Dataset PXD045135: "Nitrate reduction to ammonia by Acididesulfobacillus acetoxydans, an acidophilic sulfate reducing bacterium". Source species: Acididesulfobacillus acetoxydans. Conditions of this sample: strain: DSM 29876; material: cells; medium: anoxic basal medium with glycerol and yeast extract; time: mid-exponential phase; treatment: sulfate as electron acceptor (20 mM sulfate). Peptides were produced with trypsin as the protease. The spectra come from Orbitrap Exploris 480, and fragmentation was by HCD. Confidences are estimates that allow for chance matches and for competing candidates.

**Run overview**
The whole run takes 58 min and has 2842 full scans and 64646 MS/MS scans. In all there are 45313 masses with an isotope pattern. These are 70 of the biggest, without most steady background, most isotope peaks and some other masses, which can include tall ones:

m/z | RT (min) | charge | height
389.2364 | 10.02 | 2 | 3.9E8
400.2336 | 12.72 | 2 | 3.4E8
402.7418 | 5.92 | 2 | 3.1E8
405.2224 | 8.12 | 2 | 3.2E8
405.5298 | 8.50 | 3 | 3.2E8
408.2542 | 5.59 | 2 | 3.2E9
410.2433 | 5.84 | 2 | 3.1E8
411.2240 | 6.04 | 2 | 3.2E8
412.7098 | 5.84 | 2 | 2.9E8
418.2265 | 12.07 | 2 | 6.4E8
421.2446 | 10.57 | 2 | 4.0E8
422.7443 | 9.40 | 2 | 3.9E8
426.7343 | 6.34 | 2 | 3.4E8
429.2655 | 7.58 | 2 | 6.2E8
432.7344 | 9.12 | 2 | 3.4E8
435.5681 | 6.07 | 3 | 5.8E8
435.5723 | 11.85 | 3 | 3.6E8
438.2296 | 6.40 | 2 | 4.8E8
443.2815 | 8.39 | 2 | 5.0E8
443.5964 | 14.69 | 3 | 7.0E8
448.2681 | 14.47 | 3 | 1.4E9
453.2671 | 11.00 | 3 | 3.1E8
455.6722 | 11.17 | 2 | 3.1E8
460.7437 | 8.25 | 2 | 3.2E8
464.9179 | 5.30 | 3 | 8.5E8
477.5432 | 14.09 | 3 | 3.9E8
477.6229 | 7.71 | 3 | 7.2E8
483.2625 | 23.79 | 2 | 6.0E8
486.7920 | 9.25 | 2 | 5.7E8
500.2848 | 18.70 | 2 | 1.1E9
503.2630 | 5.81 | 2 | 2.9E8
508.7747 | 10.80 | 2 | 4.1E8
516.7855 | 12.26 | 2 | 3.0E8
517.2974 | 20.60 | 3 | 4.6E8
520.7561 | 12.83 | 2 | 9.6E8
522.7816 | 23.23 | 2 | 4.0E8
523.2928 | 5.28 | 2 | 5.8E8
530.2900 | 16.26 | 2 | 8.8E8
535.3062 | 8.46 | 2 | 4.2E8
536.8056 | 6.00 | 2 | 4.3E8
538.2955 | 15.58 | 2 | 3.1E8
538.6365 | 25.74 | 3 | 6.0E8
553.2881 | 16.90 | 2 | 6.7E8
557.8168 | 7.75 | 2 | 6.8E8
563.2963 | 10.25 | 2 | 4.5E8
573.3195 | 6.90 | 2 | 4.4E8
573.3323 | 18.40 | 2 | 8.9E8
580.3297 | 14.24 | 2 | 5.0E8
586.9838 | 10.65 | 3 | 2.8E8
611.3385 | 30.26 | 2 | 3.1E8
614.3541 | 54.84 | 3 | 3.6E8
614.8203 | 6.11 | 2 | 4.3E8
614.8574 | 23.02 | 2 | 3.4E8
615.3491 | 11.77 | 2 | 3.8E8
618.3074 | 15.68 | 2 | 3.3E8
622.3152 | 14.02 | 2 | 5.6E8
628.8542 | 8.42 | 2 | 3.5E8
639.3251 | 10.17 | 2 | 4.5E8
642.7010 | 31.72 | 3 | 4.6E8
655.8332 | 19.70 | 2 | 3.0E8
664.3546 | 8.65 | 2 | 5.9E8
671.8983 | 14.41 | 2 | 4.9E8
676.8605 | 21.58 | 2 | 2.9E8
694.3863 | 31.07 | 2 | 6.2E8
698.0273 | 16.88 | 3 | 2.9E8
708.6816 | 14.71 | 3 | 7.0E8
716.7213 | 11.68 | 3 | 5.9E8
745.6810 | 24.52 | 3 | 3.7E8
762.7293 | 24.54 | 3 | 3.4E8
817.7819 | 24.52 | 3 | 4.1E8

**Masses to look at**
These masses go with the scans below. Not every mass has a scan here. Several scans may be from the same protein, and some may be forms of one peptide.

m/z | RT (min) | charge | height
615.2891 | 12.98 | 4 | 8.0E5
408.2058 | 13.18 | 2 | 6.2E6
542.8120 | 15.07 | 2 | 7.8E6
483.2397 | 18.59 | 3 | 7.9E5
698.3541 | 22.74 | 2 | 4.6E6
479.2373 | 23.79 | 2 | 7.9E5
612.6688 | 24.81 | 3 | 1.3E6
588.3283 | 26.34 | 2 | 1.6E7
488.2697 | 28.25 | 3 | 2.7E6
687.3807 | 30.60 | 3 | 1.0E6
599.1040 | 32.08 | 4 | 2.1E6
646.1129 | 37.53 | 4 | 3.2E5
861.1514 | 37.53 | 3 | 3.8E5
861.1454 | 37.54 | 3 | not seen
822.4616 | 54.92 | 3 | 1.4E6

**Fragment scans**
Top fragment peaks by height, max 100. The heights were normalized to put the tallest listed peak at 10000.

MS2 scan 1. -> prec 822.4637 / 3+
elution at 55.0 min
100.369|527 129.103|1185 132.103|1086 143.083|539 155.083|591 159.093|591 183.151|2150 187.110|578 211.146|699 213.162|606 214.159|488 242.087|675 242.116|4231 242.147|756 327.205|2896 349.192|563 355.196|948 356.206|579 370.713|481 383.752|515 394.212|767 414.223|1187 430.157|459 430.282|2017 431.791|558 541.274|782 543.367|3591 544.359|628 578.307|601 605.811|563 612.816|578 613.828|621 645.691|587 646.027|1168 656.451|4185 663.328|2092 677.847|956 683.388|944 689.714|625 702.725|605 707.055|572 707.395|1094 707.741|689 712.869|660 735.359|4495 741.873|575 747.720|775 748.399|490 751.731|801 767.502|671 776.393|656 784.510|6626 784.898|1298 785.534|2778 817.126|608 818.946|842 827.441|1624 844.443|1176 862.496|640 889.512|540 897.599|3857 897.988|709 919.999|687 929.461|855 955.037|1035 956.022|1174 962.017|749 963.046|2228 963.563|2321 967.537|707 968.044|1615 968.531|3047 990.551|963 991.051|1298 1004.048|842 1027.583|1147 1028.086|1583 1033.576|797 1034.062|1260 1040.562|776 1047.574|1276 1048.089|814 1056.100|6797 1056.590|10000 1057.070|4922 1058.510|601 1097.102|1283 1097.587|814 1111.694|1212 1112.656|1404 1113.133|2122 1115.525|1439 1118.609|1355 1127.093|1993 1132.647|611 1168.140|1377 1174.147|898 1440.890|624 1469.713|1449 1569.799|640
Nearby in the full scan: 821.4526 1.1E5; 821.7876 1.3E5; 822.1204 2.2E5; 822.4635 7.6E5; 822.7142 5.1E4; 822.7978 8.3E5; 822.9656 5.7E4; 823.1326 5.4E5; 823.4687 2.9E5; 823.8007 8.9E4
Peak assignments: 132.103 = y1, 430.282 = y4, 543.367 = y5, 656.451 = y6, 784.510 = y7, 897.599 = y8, 1111.694 = y10, 1027.583 = y18 2+, 1056.100 = y19 2+, 242.116 = b3, 355.196 = b4, 541.274 = b6, 844.443 = b8, 1040.562 = b10, 677.847 = b13 2+, 1469.713 = b14, 735.359 = b14 2+, 784.898 = b15 2+, 962.017 = b18 2+, 1047.574 = y19-NH3 2+, 394.212 = b5-H2O, 776.393 = b15-NH3 2+, 327.205 = a4, 1028.086 = y18 2+ isotope
Matches:
* SGPLGEFRPVNAEDVLQILRAAL (prob. 99%)
Protein: Alcohol dehydrogenase, iron-type, conserved site (DEACI_0748, A0A8S0W1X7)

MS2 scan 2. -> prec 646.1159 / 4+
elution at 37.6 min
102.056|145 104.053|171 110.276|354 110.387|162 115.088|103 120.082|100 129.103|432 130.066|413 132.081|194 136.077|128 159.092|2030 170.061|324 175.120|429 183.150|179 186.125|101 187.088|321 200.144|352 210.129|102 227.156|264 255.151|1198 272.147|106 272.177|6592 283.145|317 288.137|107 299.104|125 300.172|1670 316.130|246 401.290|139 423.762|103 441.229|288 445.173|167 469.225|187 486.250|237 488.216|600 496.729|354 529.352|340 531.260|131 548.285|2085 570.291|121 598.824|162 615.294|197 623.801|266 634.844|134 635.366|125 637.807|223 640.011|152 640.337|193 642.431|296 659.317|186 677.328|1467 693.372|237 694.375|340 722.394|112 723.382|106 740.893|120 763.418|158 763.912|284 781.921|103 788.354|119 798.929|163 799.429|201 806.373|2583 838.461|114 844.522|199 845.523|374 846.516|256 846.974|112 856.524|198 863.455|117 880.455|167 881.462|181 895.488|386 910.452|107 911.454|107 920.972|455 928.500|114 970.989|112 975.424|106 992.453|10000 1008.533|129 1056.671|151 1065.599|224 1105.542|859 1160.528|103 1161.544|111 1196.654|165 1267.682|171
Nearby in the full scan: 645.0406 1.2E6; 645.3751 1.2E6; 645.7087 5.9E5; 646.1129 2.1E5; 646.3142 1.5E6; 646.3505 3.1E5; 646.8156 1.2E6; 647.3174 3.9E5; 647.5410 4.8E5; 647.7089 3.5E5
Peak assignments: 175.120 = y1, 401.290 = y3, 529.352 = y4, 642.431 = y5, 856.524 = y7, 635.366 = y11 2+, 928.500 = y16 2+, 763.418 = b15 2+, 798.929 = b16 2+, 863.455 = b17 2+, 920.972 = b18 2+, 115.088 = a2, 102.056 = immonium E, 120.082 = immonium F, 763.912 = b15 2+ isotope, 799.429 = b16 2+ isotope
Matches:
* AATKSGPLGEFRPVNAEDVLQILR (prob. 90%)
Protein: Alcohol dehydrogenase, iron-type, conserved site (DEACI_0748, A0A8S0W1X7)
Likely co-fragmented peptide: WIWEEPFER (2+), giving 300.172 = b2, 486.250 = b3, 548.285 = y4, 615.294 = b4, 677.328 = y5, 806.373 = y6, 992.453 = y7, 1105.542 = y8

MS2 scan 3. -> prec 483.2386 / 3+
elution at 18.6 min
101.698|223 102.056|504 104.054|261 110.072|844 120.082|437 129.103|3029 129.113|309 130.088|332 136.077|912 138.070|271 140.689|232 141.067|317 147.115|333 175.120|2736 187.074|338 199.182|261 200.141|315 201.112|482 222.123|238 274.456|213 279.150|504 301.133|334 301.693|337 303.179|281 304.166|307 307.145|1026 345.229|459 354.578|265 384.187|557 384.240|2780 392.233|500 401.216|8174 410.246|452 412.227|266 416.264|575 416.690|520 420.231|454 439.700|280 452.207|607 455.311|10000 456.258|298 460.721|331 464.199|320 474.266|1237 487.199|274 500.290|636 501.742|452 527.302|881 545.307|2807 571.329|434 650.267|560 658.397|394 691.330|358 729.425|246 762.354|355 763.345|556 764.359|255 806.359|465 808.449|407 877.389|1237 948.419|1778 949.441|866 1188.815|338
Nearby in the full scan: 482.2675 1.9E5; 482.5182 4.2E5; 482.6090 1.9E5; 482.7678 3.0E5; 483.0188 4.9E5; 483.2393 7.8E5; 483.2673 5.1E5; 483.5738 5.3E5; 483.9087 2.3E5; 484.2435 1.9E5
Peak assignments: 175.120 = y1, 304.166 = y2, 401.216 = y3, 201.112 = y3 2+, 500.290 = y4, 571.329 = y5, 187.074 = b2, 487.199 = b4, 650.267 = b5, 763.345 = b6, 877.389 = b7, 948.419 = b8, 384.187 = y3-NH3, 464.199 = internal-YHY, 102.056 = immonium E, 110.072 = immonium H, 129.113 = immonium R, 136.077 = immonium Y
Matches:
* ADYHYLNAVPER (prob. 99%)
Protein: Proline--tRNA ligase (proS, A0A8S0WQD2)

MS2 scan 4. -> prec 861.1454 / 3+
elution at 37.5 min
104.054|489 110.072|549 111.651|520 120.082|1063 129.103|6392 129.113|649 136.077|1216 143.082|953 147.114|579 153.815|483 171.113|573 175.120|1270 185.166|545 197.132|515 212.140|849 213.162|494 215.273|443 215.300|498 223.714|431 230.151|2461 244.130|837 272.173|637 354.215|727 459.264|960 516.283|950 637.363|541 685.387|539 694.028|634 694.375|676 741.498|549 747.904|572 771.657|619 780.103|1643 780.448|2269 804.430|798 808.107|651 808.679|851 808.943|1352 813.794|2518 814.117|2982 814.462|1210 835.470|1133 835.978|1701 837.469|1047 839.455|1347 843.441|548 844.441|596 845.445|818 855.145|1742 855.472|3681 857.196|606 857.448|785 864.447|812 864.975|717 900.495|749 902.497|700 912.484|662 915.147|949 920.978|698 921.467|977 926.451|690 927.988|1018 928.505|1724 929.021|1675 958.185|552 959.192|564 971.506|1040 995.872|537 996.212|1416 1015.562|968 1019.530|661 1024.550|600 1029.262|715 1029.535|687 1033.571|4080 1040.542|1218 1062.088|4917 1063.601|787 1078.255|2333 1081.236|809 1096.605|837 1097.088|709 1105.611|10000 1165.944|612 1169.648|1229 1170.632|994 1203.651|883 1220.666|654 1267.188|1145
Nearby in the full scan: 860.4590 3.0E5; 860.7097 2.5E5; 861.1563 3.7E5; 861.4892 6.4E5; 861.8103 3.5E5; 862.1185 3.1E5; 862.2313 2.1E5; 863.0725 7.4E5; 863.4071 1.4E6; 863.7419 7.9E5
The same neutral mass as scan 2, at another charge and at about the same time. Shared peaks include that scan's b18 2+, y1 and y16 2+.
Peak assignments: 175.120 = y1, 741.498 = y6, 1170.632 = y10, 835.470 = y14 2+, 928.505 = y16 2+, 1033.571 = y18 2+, 1062.088 = y19 2+, 1105.611 = y20 2+, 1169.648 = y21 2+, 780.103 = y21 3+, 837.469 = y23 3+, 143.082 = b2, 244.130 = b3, 459.264 = b5, 516.283 = b6, 912.484 = b10, 920.978 = b18 2+, 1024.550 = y18-H2O 2+, 1096.605 = y20-H2O 2+, 1097.088 = y20-NH3 2+, 354.215 = b4-H2O, 855.145 = p-H2O 3+, 855.472 = p-NH3 3+, 120.082 = immonium F, 129.113 = immonium R, 835.978 = y14 2+ isotope
Matches:
* AATKSGPLGEFRPVNAEDVLQILR (prob. 90%)
Protein: Alcohol dehydrogenase, iron-type, conserved site (DEACI_0748, A0A8S0W1X7)

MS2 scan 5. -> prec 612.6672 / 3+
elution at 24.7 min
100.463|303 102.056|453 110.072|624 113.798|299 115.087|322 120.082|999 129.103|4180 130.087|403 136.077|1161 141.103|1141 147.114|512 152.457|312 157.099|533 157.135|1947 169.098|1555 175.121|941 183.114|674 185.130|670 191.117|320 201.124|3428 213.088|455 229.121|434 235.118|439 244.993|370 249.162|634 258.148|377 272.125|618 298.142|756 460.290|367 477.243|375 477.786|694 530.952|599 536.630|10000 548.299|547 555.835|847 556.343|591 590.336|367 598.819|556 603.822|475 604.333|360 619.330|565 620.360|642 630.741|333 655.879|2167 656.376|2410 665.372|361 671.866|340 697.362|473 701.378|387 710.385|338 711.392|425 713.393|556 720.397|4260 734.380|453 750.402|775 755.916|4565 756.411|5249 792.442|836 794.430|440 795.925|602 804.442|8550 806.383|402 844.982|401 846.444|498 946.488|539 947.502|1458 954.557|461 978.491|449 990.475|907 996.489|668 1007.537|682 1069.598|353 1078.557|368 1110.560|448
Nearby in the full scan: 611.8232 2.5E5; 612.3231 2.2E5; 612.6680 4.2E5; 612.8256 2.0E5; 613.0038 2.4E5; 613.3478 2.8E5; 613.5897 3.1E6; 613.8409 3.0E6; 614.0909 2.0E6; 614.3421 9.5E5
Peak assignments: 175.121 = y1, 555.835 = y9 2+, 620.360 = y10 2+, 655.879 = y11 2+, 720.397 = y12 2+, 755.916 = y13 2+, 804.442 = y14 2+, 536.630 = y14 3+, 229.121 = b2, 711.392 = y12-H2O 2+, 795.925 = y14-NH3 2+, 844.982 = y15-H2O 2+, 102.056 = a1, 201.124 = a2, 272.125 = internal-AEA, 298.142 = internal-PAE, 110.072 = immonium H, 656.376 = y11 2+ isotope, 756.411 = y13 2+ isotope
Matches:
* EVPAEAEVVSHRLMLR (prob. 90%)
Protein: Proline--tRNA ligase (proS, A0A8S0WQD2)

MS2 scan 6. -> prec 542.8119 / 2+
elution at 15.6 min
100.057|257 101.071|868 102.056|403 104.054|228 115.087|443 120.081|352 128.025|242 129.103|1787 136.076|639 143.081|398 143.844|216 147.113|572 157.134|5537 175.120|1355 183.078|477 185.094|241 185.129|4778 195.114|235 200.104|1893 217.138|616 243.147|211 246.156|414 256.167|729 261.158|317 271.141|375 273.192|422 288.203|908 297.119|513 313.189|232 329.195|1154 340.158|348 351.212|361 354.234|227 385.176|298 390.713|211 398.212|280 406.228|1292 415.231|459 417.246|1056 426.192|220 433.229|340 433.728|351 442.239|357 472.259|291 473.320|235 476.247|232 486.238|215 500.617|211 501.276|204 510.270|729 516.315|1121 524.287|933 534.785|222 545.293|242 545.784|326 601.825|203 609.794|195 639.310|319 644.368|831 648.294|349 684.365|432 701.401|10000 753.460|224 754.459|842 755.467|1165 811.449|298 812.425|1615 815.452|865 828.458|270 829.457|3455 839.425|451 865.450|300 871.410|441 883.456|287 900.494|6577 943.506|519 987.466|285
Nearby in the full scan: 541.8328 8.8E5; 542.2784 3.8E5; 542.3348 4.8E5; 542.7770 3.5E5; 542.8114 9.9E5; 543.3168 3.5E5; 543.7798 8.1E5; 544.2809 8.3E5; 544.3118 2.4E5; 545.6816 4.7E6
Peak assignments: 175.120 = y1, 288.203 = y2, 417.246 = y3, 516.315 = y4, 644.368 = y5, 701.401 = y6, 829.457 = y7, 415.231 = y7 2+, 900.494 = y8, 185.129 = b2, 256.167 = b3, 684.365 = y6-NH3, 811.449 = y7-H2O, 812.425 = y7-NH3, 406.228 = y7-H2O 2+, 883.456 = y8-NH3, 442.239 = y8-NH3 2+, 157.134 = a2, 200.104 = internal-AQ, 313.189 = internal-LAQ, 101.071 = immonium Q, 102.056 = immonium E
Matches:
* ALAQGQVELR (prob. 99%)
Protein: Proline--tRNA ligase (proS, A0A8S0WQD2)

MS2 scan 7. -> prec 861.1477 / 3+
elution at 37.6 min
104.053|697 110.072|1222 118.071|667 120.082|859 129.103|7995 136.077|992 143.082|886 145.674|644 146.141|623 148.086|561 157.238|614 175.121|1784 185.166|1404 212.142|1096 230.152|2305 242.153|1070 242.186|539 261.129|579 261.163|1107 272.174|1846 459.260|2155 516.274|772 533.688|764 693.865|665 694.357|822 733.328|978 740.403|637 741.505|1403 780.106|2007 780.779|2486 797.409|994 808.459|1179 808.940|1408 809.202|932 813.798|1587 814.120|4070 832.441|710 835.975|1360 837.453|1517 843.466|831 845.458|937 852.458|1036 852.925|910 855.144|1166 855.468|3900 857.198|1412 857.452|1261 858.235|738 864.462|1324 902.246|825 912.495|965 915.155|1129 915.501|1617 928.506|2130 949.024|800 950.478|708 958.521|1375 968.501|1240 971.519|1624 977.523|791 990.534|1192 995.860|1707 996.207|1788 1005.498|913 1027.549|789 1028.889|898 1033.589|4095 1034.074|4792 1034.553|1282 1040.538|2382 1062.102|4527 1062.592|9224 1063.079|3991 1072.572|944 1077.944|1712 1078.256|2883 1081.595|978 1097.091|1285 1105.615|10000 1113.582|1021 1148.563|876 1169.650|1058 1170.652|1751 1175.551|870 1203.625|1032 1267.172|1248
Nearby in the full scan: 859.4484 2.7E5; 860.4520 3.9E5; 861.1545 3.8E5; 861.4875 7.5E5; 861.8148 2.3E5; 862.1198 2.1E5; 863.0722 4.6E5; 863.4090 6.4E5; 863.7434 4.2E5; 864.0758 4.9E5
Same precursor as scan 4 and at about the same time. Shared peaks include that scan's y6, y10, y16 2+, y18 2+, y19 2+, y20 2+, y21 2+ and y21 3+.
Peak assignments: 175.121 = y1, 741.505 = y6, 1170.652 = y10, 928.506 = y16 2+, 1033.589 = y18 2+, 1062.102 = y19 2+, 1105.615 = y20 2+, 1169.650 = y21 2+, 780.106 = y21 3+, 143.082 = b2, 459.260 = b5, 516.274 = b6, 912.495 = b10, 1097.091 = y20-NH3 2+, 855.144 = p-H2O 3+, 855.468 = p-NH3 3+, 120.082 = immonium F
Matches:
* AATKSGPLGEFRPVNAEDVLQILR (prob. 90%)
Protein: Alcohol dehydrogenase, iron-type, conserved site (DEACI_0748, A0A8S0W1X7)

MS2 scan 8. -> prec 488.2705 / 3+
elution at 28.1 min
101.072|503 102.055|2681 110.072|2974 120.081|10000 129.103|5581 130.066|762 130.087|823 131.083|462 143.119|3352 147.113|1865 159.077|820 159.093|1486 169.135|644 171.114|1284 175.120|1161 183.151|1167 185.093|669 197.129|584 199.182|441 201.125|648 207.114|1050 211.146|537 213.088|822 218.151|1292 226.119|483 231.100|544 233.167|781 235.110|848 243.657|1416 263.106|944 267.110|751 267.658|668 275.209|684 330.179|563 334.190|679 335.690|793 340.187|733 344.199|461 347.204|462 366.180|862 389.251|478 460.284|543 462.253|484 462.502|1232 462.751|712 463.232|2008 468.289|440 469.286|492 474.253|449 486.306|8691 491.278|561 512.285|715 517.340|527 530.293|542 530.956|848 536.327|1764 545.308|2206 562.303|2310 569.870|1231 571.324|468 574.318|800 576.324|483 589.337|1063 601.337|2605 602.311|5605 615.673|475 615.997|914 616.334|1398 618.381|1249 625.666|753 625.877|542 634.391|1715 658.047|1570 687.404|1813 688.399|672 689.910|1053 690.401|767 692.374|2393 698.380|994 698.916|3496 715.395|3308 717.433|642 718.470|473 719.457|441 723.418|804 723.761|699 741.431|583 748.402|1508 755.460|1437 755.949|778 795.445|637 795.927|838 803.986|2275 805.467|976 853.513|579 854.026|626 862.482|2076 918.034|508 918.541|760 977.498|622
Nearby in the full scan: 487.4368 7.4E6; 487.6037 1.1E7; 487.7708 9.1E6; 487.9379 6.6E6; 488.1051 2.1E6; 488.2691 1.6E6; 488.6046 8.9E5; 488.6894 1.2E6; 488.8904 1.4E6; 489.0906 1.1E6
Peak assignments: 175.120 = y1, 389.251 = y3, 486.306 = y4, 243.657 = y4 2+, 601.337 = y5, 748.402 = y6, 474.253 = b4, 602.311 = b5, 715.395 = b6, 977.498 = b8, 574.318 = a5, 687.404 = a6, 101.072 = immonium Q, 120.081 = immonium F
Matches:
* MRVSQLFDPTLR (prob. 99%)
Protein: Proline--tRNA ligase (proS, A0A8S0WQD2)

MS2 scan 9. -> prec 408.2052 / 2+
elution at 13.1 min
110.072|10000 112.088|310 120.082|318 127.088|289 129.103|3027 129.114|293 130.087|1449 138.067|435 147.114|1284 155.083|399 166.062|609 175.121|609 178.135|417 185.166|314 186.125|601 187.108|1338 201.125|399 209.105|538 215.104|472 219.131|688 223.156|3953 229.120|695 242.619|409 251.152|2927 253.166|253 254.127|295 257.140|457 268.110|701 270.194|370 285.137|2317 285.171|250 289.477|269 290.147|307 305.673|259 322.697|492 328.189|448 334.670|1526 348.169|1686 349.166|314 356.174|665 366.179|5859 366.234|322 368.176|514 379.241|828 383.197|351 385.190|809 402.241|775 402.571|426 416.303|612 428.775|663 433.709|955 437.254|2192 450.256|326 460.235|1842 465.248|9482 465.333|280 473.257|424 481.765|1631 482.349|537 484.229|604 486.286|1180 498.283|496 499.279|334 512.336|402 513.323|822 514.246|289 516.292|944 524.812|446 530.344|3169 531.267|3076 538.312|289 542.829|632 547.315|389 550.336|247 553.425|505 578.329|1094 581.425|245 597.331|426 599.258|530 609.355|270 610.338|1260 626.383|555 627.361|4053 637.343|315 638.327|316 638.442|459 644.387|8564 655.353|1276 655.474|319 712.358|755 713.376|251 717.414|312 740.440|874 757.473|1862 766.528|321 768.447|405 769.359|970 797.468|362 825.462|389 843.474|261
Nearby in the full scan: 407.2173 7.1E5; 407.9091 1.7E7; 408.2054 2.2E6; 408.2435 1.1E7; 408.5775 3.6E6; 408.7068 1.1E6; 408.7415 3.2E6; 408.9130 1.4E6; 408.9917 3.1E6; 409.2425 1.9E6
Peak assignments: nothing assigned
Matches: none found
Part of the spectrum fits: HIDVLNNRLK (3+), giving 147.114 = y1, 251.152 = b2, 366.179 = b3, 465.248 = b4, 530.344 = y4, 578.329 = b5, 644.387 = y5, 757.473 = y6

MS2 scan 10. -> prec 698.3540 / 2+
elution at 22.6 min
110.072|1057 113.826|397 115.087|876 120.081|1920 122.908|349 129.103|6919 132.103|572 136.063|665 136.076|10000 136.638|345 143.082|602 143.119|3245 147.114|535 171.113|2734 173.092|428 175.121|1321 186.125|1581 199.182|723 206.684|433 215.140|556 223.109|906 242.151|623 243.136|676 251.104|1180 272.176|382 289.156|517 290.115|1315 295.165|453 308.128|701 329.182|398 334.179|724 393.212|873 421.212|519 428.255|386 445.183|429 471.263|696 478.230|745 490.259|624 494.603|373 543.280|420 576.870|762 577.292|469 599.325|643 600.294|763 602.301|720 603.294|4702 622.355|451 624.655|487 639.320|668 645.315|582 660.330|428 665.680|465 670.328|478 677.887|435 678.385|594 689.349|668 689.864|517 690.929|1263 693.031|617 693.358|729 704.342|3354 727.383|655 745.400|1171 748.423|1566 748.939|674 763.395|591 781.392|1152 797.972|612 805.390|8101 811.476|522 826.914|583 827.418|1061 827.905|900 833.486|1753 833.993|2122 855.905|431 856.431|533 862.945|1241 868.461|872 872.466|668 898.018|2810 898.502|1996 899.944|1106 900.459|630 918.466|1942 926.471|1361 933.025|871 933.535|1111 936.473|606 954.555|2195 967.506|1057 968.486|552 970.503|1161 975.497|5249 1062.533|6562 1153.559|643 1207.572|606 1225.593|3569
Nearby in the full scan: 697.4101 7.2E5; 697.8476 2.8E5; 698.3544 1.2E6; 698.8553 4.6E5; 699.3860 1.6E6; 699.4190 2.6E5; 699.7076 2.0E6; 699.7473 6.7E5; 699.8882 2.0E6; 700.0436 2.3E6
Peak assignments: 175.121 = y1, 603.294 = y5, 704.342 = y6, 805.390 = y7, 918.466 = y8, 975.497 = y9, 1062.533 = y10, 1225.593 = y11, 171.113 = b2, 334.179 = b3, 421.212 = b4, 478.230 = b5, 900.459 = y8-H2O, 1207.572 = y11-H2O, 872.466 = b9-H2O, 143.119 = a2, 393.212 = a4, 689.349 = p-H2O 2+, 215.140 = internal-LT, 223.109 = internal-YS-CO, 251.104 = internal-YS, 290.115 = internal-YSG-H2O, 308.128 = internal-YSG, 136.076 = immonium Y
Matches:
* AVYSGLTTPEMAR (prob. 99%)
Protein: dTDP-4-dehydrorhamnose reductase (DEACI_0990, A0A8S0XVH4)

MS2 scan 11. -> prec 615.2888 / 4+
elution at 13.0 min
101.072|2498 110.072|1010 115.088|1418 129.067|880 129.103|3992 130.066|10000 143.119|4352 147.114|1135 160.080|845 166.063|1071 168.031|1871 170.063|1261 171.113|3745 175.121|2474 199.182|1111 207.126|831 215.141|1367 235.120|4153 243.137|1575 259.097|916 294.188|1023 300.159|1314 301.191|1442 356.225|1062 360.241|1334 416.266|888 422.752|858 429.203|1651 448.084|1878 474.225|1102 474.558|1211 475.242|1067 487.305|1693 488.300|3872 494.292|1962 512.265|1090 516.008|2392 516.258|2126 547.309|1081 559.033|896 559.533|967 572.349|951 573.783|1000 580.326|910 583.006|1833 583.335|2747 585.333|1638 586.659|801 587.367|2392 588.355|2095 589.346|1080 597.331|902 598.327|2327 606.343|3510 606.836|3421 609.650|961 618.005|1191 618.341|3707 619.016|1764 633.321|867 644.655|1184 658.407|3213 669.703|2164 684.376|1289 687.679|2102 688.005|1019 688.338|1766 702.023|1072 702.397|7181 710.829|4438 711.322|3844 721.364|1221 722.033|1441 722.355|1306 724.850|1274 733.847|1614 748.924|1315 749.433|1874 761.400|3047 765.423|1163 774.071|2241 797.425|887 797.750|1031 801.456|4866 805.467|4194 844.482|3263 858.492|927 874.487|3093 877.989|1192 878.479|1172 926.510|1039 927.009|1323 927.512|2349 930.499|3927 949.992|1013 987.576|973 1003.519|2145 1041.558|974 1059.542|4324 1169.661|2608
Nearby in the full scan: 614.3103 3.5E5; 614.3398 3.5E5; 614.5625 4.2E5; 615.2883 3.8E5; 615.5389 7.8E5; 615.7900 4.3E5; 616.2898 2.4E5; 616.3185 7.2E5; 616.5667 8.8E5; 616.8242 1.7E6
Peak assignments: nothing assigned
Matches: unknown

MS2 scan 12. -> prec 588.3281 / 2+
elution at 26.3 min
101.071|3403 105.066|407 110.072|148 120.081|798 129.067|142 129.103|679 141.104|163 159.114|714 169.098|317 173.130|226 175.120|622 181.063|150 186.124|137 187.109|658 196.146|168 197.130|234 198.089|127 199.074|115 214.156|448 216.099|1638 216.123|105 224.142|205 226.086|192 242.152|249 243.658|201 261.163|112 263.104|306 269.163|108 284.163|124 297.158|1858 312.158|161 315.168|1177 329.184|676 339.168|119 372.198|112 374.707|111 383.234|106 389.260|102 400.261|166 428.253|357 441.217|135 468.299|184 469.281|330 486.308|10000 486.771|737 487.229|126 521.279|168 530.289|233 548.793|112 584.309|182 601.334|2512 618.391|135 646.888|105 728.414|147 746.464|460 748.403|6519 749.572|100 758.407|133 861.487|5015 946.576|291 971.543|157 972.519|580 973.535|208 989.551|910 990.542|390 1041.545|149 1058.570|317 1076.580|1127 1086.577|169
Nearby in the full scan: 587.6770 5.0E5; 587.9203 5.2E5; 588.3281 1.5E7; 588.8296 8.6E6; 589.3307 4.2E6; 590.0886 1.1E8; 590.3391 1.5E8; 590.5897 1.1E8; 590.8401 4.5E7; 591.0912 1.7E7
Compared with scan 8, the neutral mass is about 287.15 Da lighter. Shared peaks include that scan's y1, y4, y5 and y6. Moved by the same mass: scan 8's b4 to 187.109 (b2 here), b5 to 315.168 (b3 here), b6 to 428.253 (b4 here).
Peak assignments: 175.120 = y1, 486.308 = y4, 601.334 = y5, 748.403 = y6, 374.707 = y6 2+, 861.487 = y7, 989.551 = y8, 1076.580 = y9, 187.109 = b2, 315.168 = b3, 428.253 = b4, 468.299 = y4-H2O, 469.281 = y4-NH3, 584.309 = y5-NH3, 971.543 = y8-H2O, 972.519 = y8-NH3, 1058.570 = y9-H2O, 169.098 = b2-H2O, 297.158 = b3-H2O, 159.114 = a2, 198.089 = internal-SQ-H2O, 214.156 = internal-QL-CO, 216.099 = internal-SQ, 242.152 = internal-QL, 261.163 = internal-LF, 263.104 = internal-FD, 329.184 = internal-SQL, 101.071 = immonium Q, 120.081 = immonium F
Matches:
* VSQLFDPTLR (prob. 99%)
Protein: Proline--tRNA ligase (proS, A0A8S0WQD2)

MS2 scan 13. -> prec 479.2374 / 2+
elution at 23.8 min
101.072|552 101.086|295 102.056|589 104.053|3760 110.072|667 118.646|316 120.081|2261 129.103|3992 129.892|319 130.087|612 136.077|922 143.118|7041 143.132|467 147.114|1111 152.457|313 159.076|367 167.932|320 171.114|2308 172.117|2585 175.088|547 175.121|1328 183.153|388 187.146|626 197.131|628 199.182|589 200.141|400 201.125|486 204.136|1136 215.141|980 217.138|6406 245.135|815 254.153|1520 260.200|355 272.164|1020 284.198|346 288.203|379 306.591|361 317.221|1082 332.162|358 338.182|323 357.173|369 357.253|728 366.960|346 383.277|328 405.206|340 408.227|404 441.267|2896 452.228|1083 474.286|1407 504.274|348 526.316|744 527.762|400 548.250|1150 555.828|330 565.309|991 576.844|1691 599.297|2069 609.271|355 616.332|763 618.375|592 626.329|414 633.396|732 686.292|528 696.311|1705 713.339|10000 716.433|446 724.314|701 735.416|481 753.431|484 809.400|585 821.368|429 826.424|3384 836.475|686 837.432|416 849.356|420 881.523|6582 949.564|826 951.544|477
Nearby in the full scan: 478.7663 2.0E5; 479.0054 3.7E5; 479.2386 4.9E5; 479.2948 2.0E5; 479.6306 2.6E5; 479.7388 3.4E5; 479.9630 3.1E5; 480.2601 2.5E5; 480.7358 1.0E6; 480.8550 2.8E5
Peak assignments: 175.121 = y1, 338.182 = y2, 452.228 = y3, 599.297 = y4, 713.339 = y5, 357.173 = y5 2+, 826.424 = y6, 245.135 = b2, 696.311 = y5-NH3, 809.400 = y6-NH3, 405.206 = y6-NH3 2+, 217.138 = a2, 104.053 = immonium M, 120.081 = immonium F, 136.077 = immonium Y
Matches:
* MLNFNYR (prob. 99%)
Protein: Alcohol dehydrogenase, iron-type, conserved site (DEACI_0748, A0A8S0W1X7)

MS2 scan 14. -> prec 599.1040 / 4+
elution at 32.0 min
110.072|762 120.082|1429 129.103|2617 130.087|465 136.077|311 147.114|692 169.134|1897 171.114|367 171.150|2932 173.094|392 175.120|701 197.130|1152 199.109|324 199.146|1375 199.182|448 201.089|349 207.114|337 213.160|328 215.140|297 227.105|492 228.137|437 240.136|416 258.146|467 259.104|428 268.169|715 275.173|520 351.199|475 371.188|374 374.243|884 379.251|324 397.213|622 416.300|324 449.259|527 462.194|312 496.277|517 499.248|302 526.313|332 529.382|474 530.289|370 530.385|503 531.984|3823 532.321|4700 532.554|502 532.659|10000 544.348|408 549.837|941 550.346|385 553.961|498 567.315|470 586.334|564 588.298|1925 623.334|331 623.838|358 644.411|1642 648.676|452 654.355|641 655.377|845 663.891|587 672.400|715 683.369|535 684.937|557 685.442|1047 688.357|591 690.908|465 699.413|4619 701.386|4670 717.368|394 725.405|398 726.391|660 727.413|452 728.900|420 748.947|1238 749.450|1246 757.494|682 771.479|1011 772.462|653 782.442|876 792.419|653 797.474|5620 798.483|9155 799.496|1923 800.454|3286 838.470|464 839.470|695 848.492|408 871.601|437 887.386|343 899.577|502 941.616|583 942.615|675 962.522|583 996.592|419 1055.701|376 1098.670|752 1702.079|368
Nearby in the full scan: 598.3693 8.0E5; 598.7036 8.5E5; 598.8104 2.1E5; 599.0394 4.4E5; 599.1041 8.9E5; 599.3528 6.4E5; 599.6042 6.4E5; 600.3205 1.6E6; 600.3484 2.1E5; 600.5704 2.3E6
Peak assignments: 147.114 = y1, 275.173 = y2, 374.243 = y3, 544.348 = y5, 672.400 = y6, 771.479 = y7, 899.577 = y8, 1098.670 = y10, 549.837 = y10 2+, 663.891 = y12 2+, 699.413 = y13 2+, 748.947 = y14 2+, 797.474 = y15 2+, 531.984 = y15 3+, 588.298 = b6, 701.386 = b7, 351.199 = b7 2+, 800.454 = b8, 449.259 = b9 2+, 129.103 = y1-H2O, 130.087 = y1-NH3, 258.146 = y2-NH3, 655.377 = y6-NH3, 683.369 = b7-H2O, 782.442 = b8-H2O, 772.462 = a8, 268.169 = internal-PVA, 397.213 = internal-PVAE, 496.277 = internal-PVAEV, 567.315 = internal-PVAEVA, 532.321 = y15 3+ isotope, 749.450 = y14 2+ isotope
Matches:
* KTGATELVPVAEVAQKVQGIVQK (prob. 99%)
Protein: Proline--tRNA ligase (proS, A0A8S0WQD2)
Likely co-fragmented peptide: VVPEKDALALIDLKIR (3+), giving 175.120 = y1, 199.146 = b2, 416.300 = y3, 529.382 = y4, 644.411 = y5, 757.494 = y6, 941.616 = y8

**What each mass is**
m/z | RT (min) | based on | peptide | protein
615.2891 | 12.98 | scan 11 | no label | -
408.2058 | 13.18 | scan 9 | no label | -
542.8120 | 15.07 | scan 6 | ALAQGQVELR | proS
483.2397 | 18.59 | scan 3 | ADYHYLNAVPER | proS
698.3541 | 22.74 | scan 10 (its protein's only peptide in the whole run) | AVYSGLTTPEMAR | dTDP-4-dehydrorhamnose reductase (A0A8S0XVH4) (rests on one peptide)
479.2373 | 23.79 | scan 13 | MLNFNYR | Alcohol dehydrogenase, iron-type, conserved site (A0A8S0W1X7)
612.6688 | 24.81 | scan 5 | EVPAEAEVVSHRLMLR | proS
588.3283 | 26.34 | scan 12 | VSQLFDPTLR | proS
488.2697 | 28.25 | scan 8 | MRVSQLFDPTLR | proS
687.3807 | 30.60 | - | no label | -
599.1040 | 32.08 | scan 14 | KTGATELVPVAEVAQKVQGIVQK | proS
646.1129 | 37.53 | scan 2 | AATKSGPLGEFRPVNAEDVLQILR | Alcohol dehydrogenase, iron-type, conserved site (A0A8S0W1X7)
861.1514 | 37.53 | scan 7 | AATKSGPLGEFRPVNAEDVLQILR | Alcohol dehydrogenase, iron-type, conserved site (A0A8S0W1X7)
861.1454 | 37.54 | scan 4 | AATKSGPLGEFRPVNAEDVLQILR | Alcohol dehydrogenase, iron-type, conserved site (A0A8S0W1X7)
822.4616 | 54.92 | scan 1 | SGPLGEFRPVNAEDVLQILRAAL | Alcohol dehydrogenase, iron-type, conserved site (A0A8S0W1X7)

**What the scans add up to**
- Scans 1, 2, 4, 7 and 13: 3 peptides of Alcohol dehydrogenase, iron-type, conserved site (DEACI_0748, A0A8S0W1X7). These scans cover residues 1-7 and 361-387 of its 387 residues.
- Scans 3, 5, 6, 8, 12 and 14: 6 peptides of Proline--tRNA ligase (proS, A0A8S0WQD2). These scans cover residues 1-28, 365-376, 536-545 and 548-570 of its 574 residues.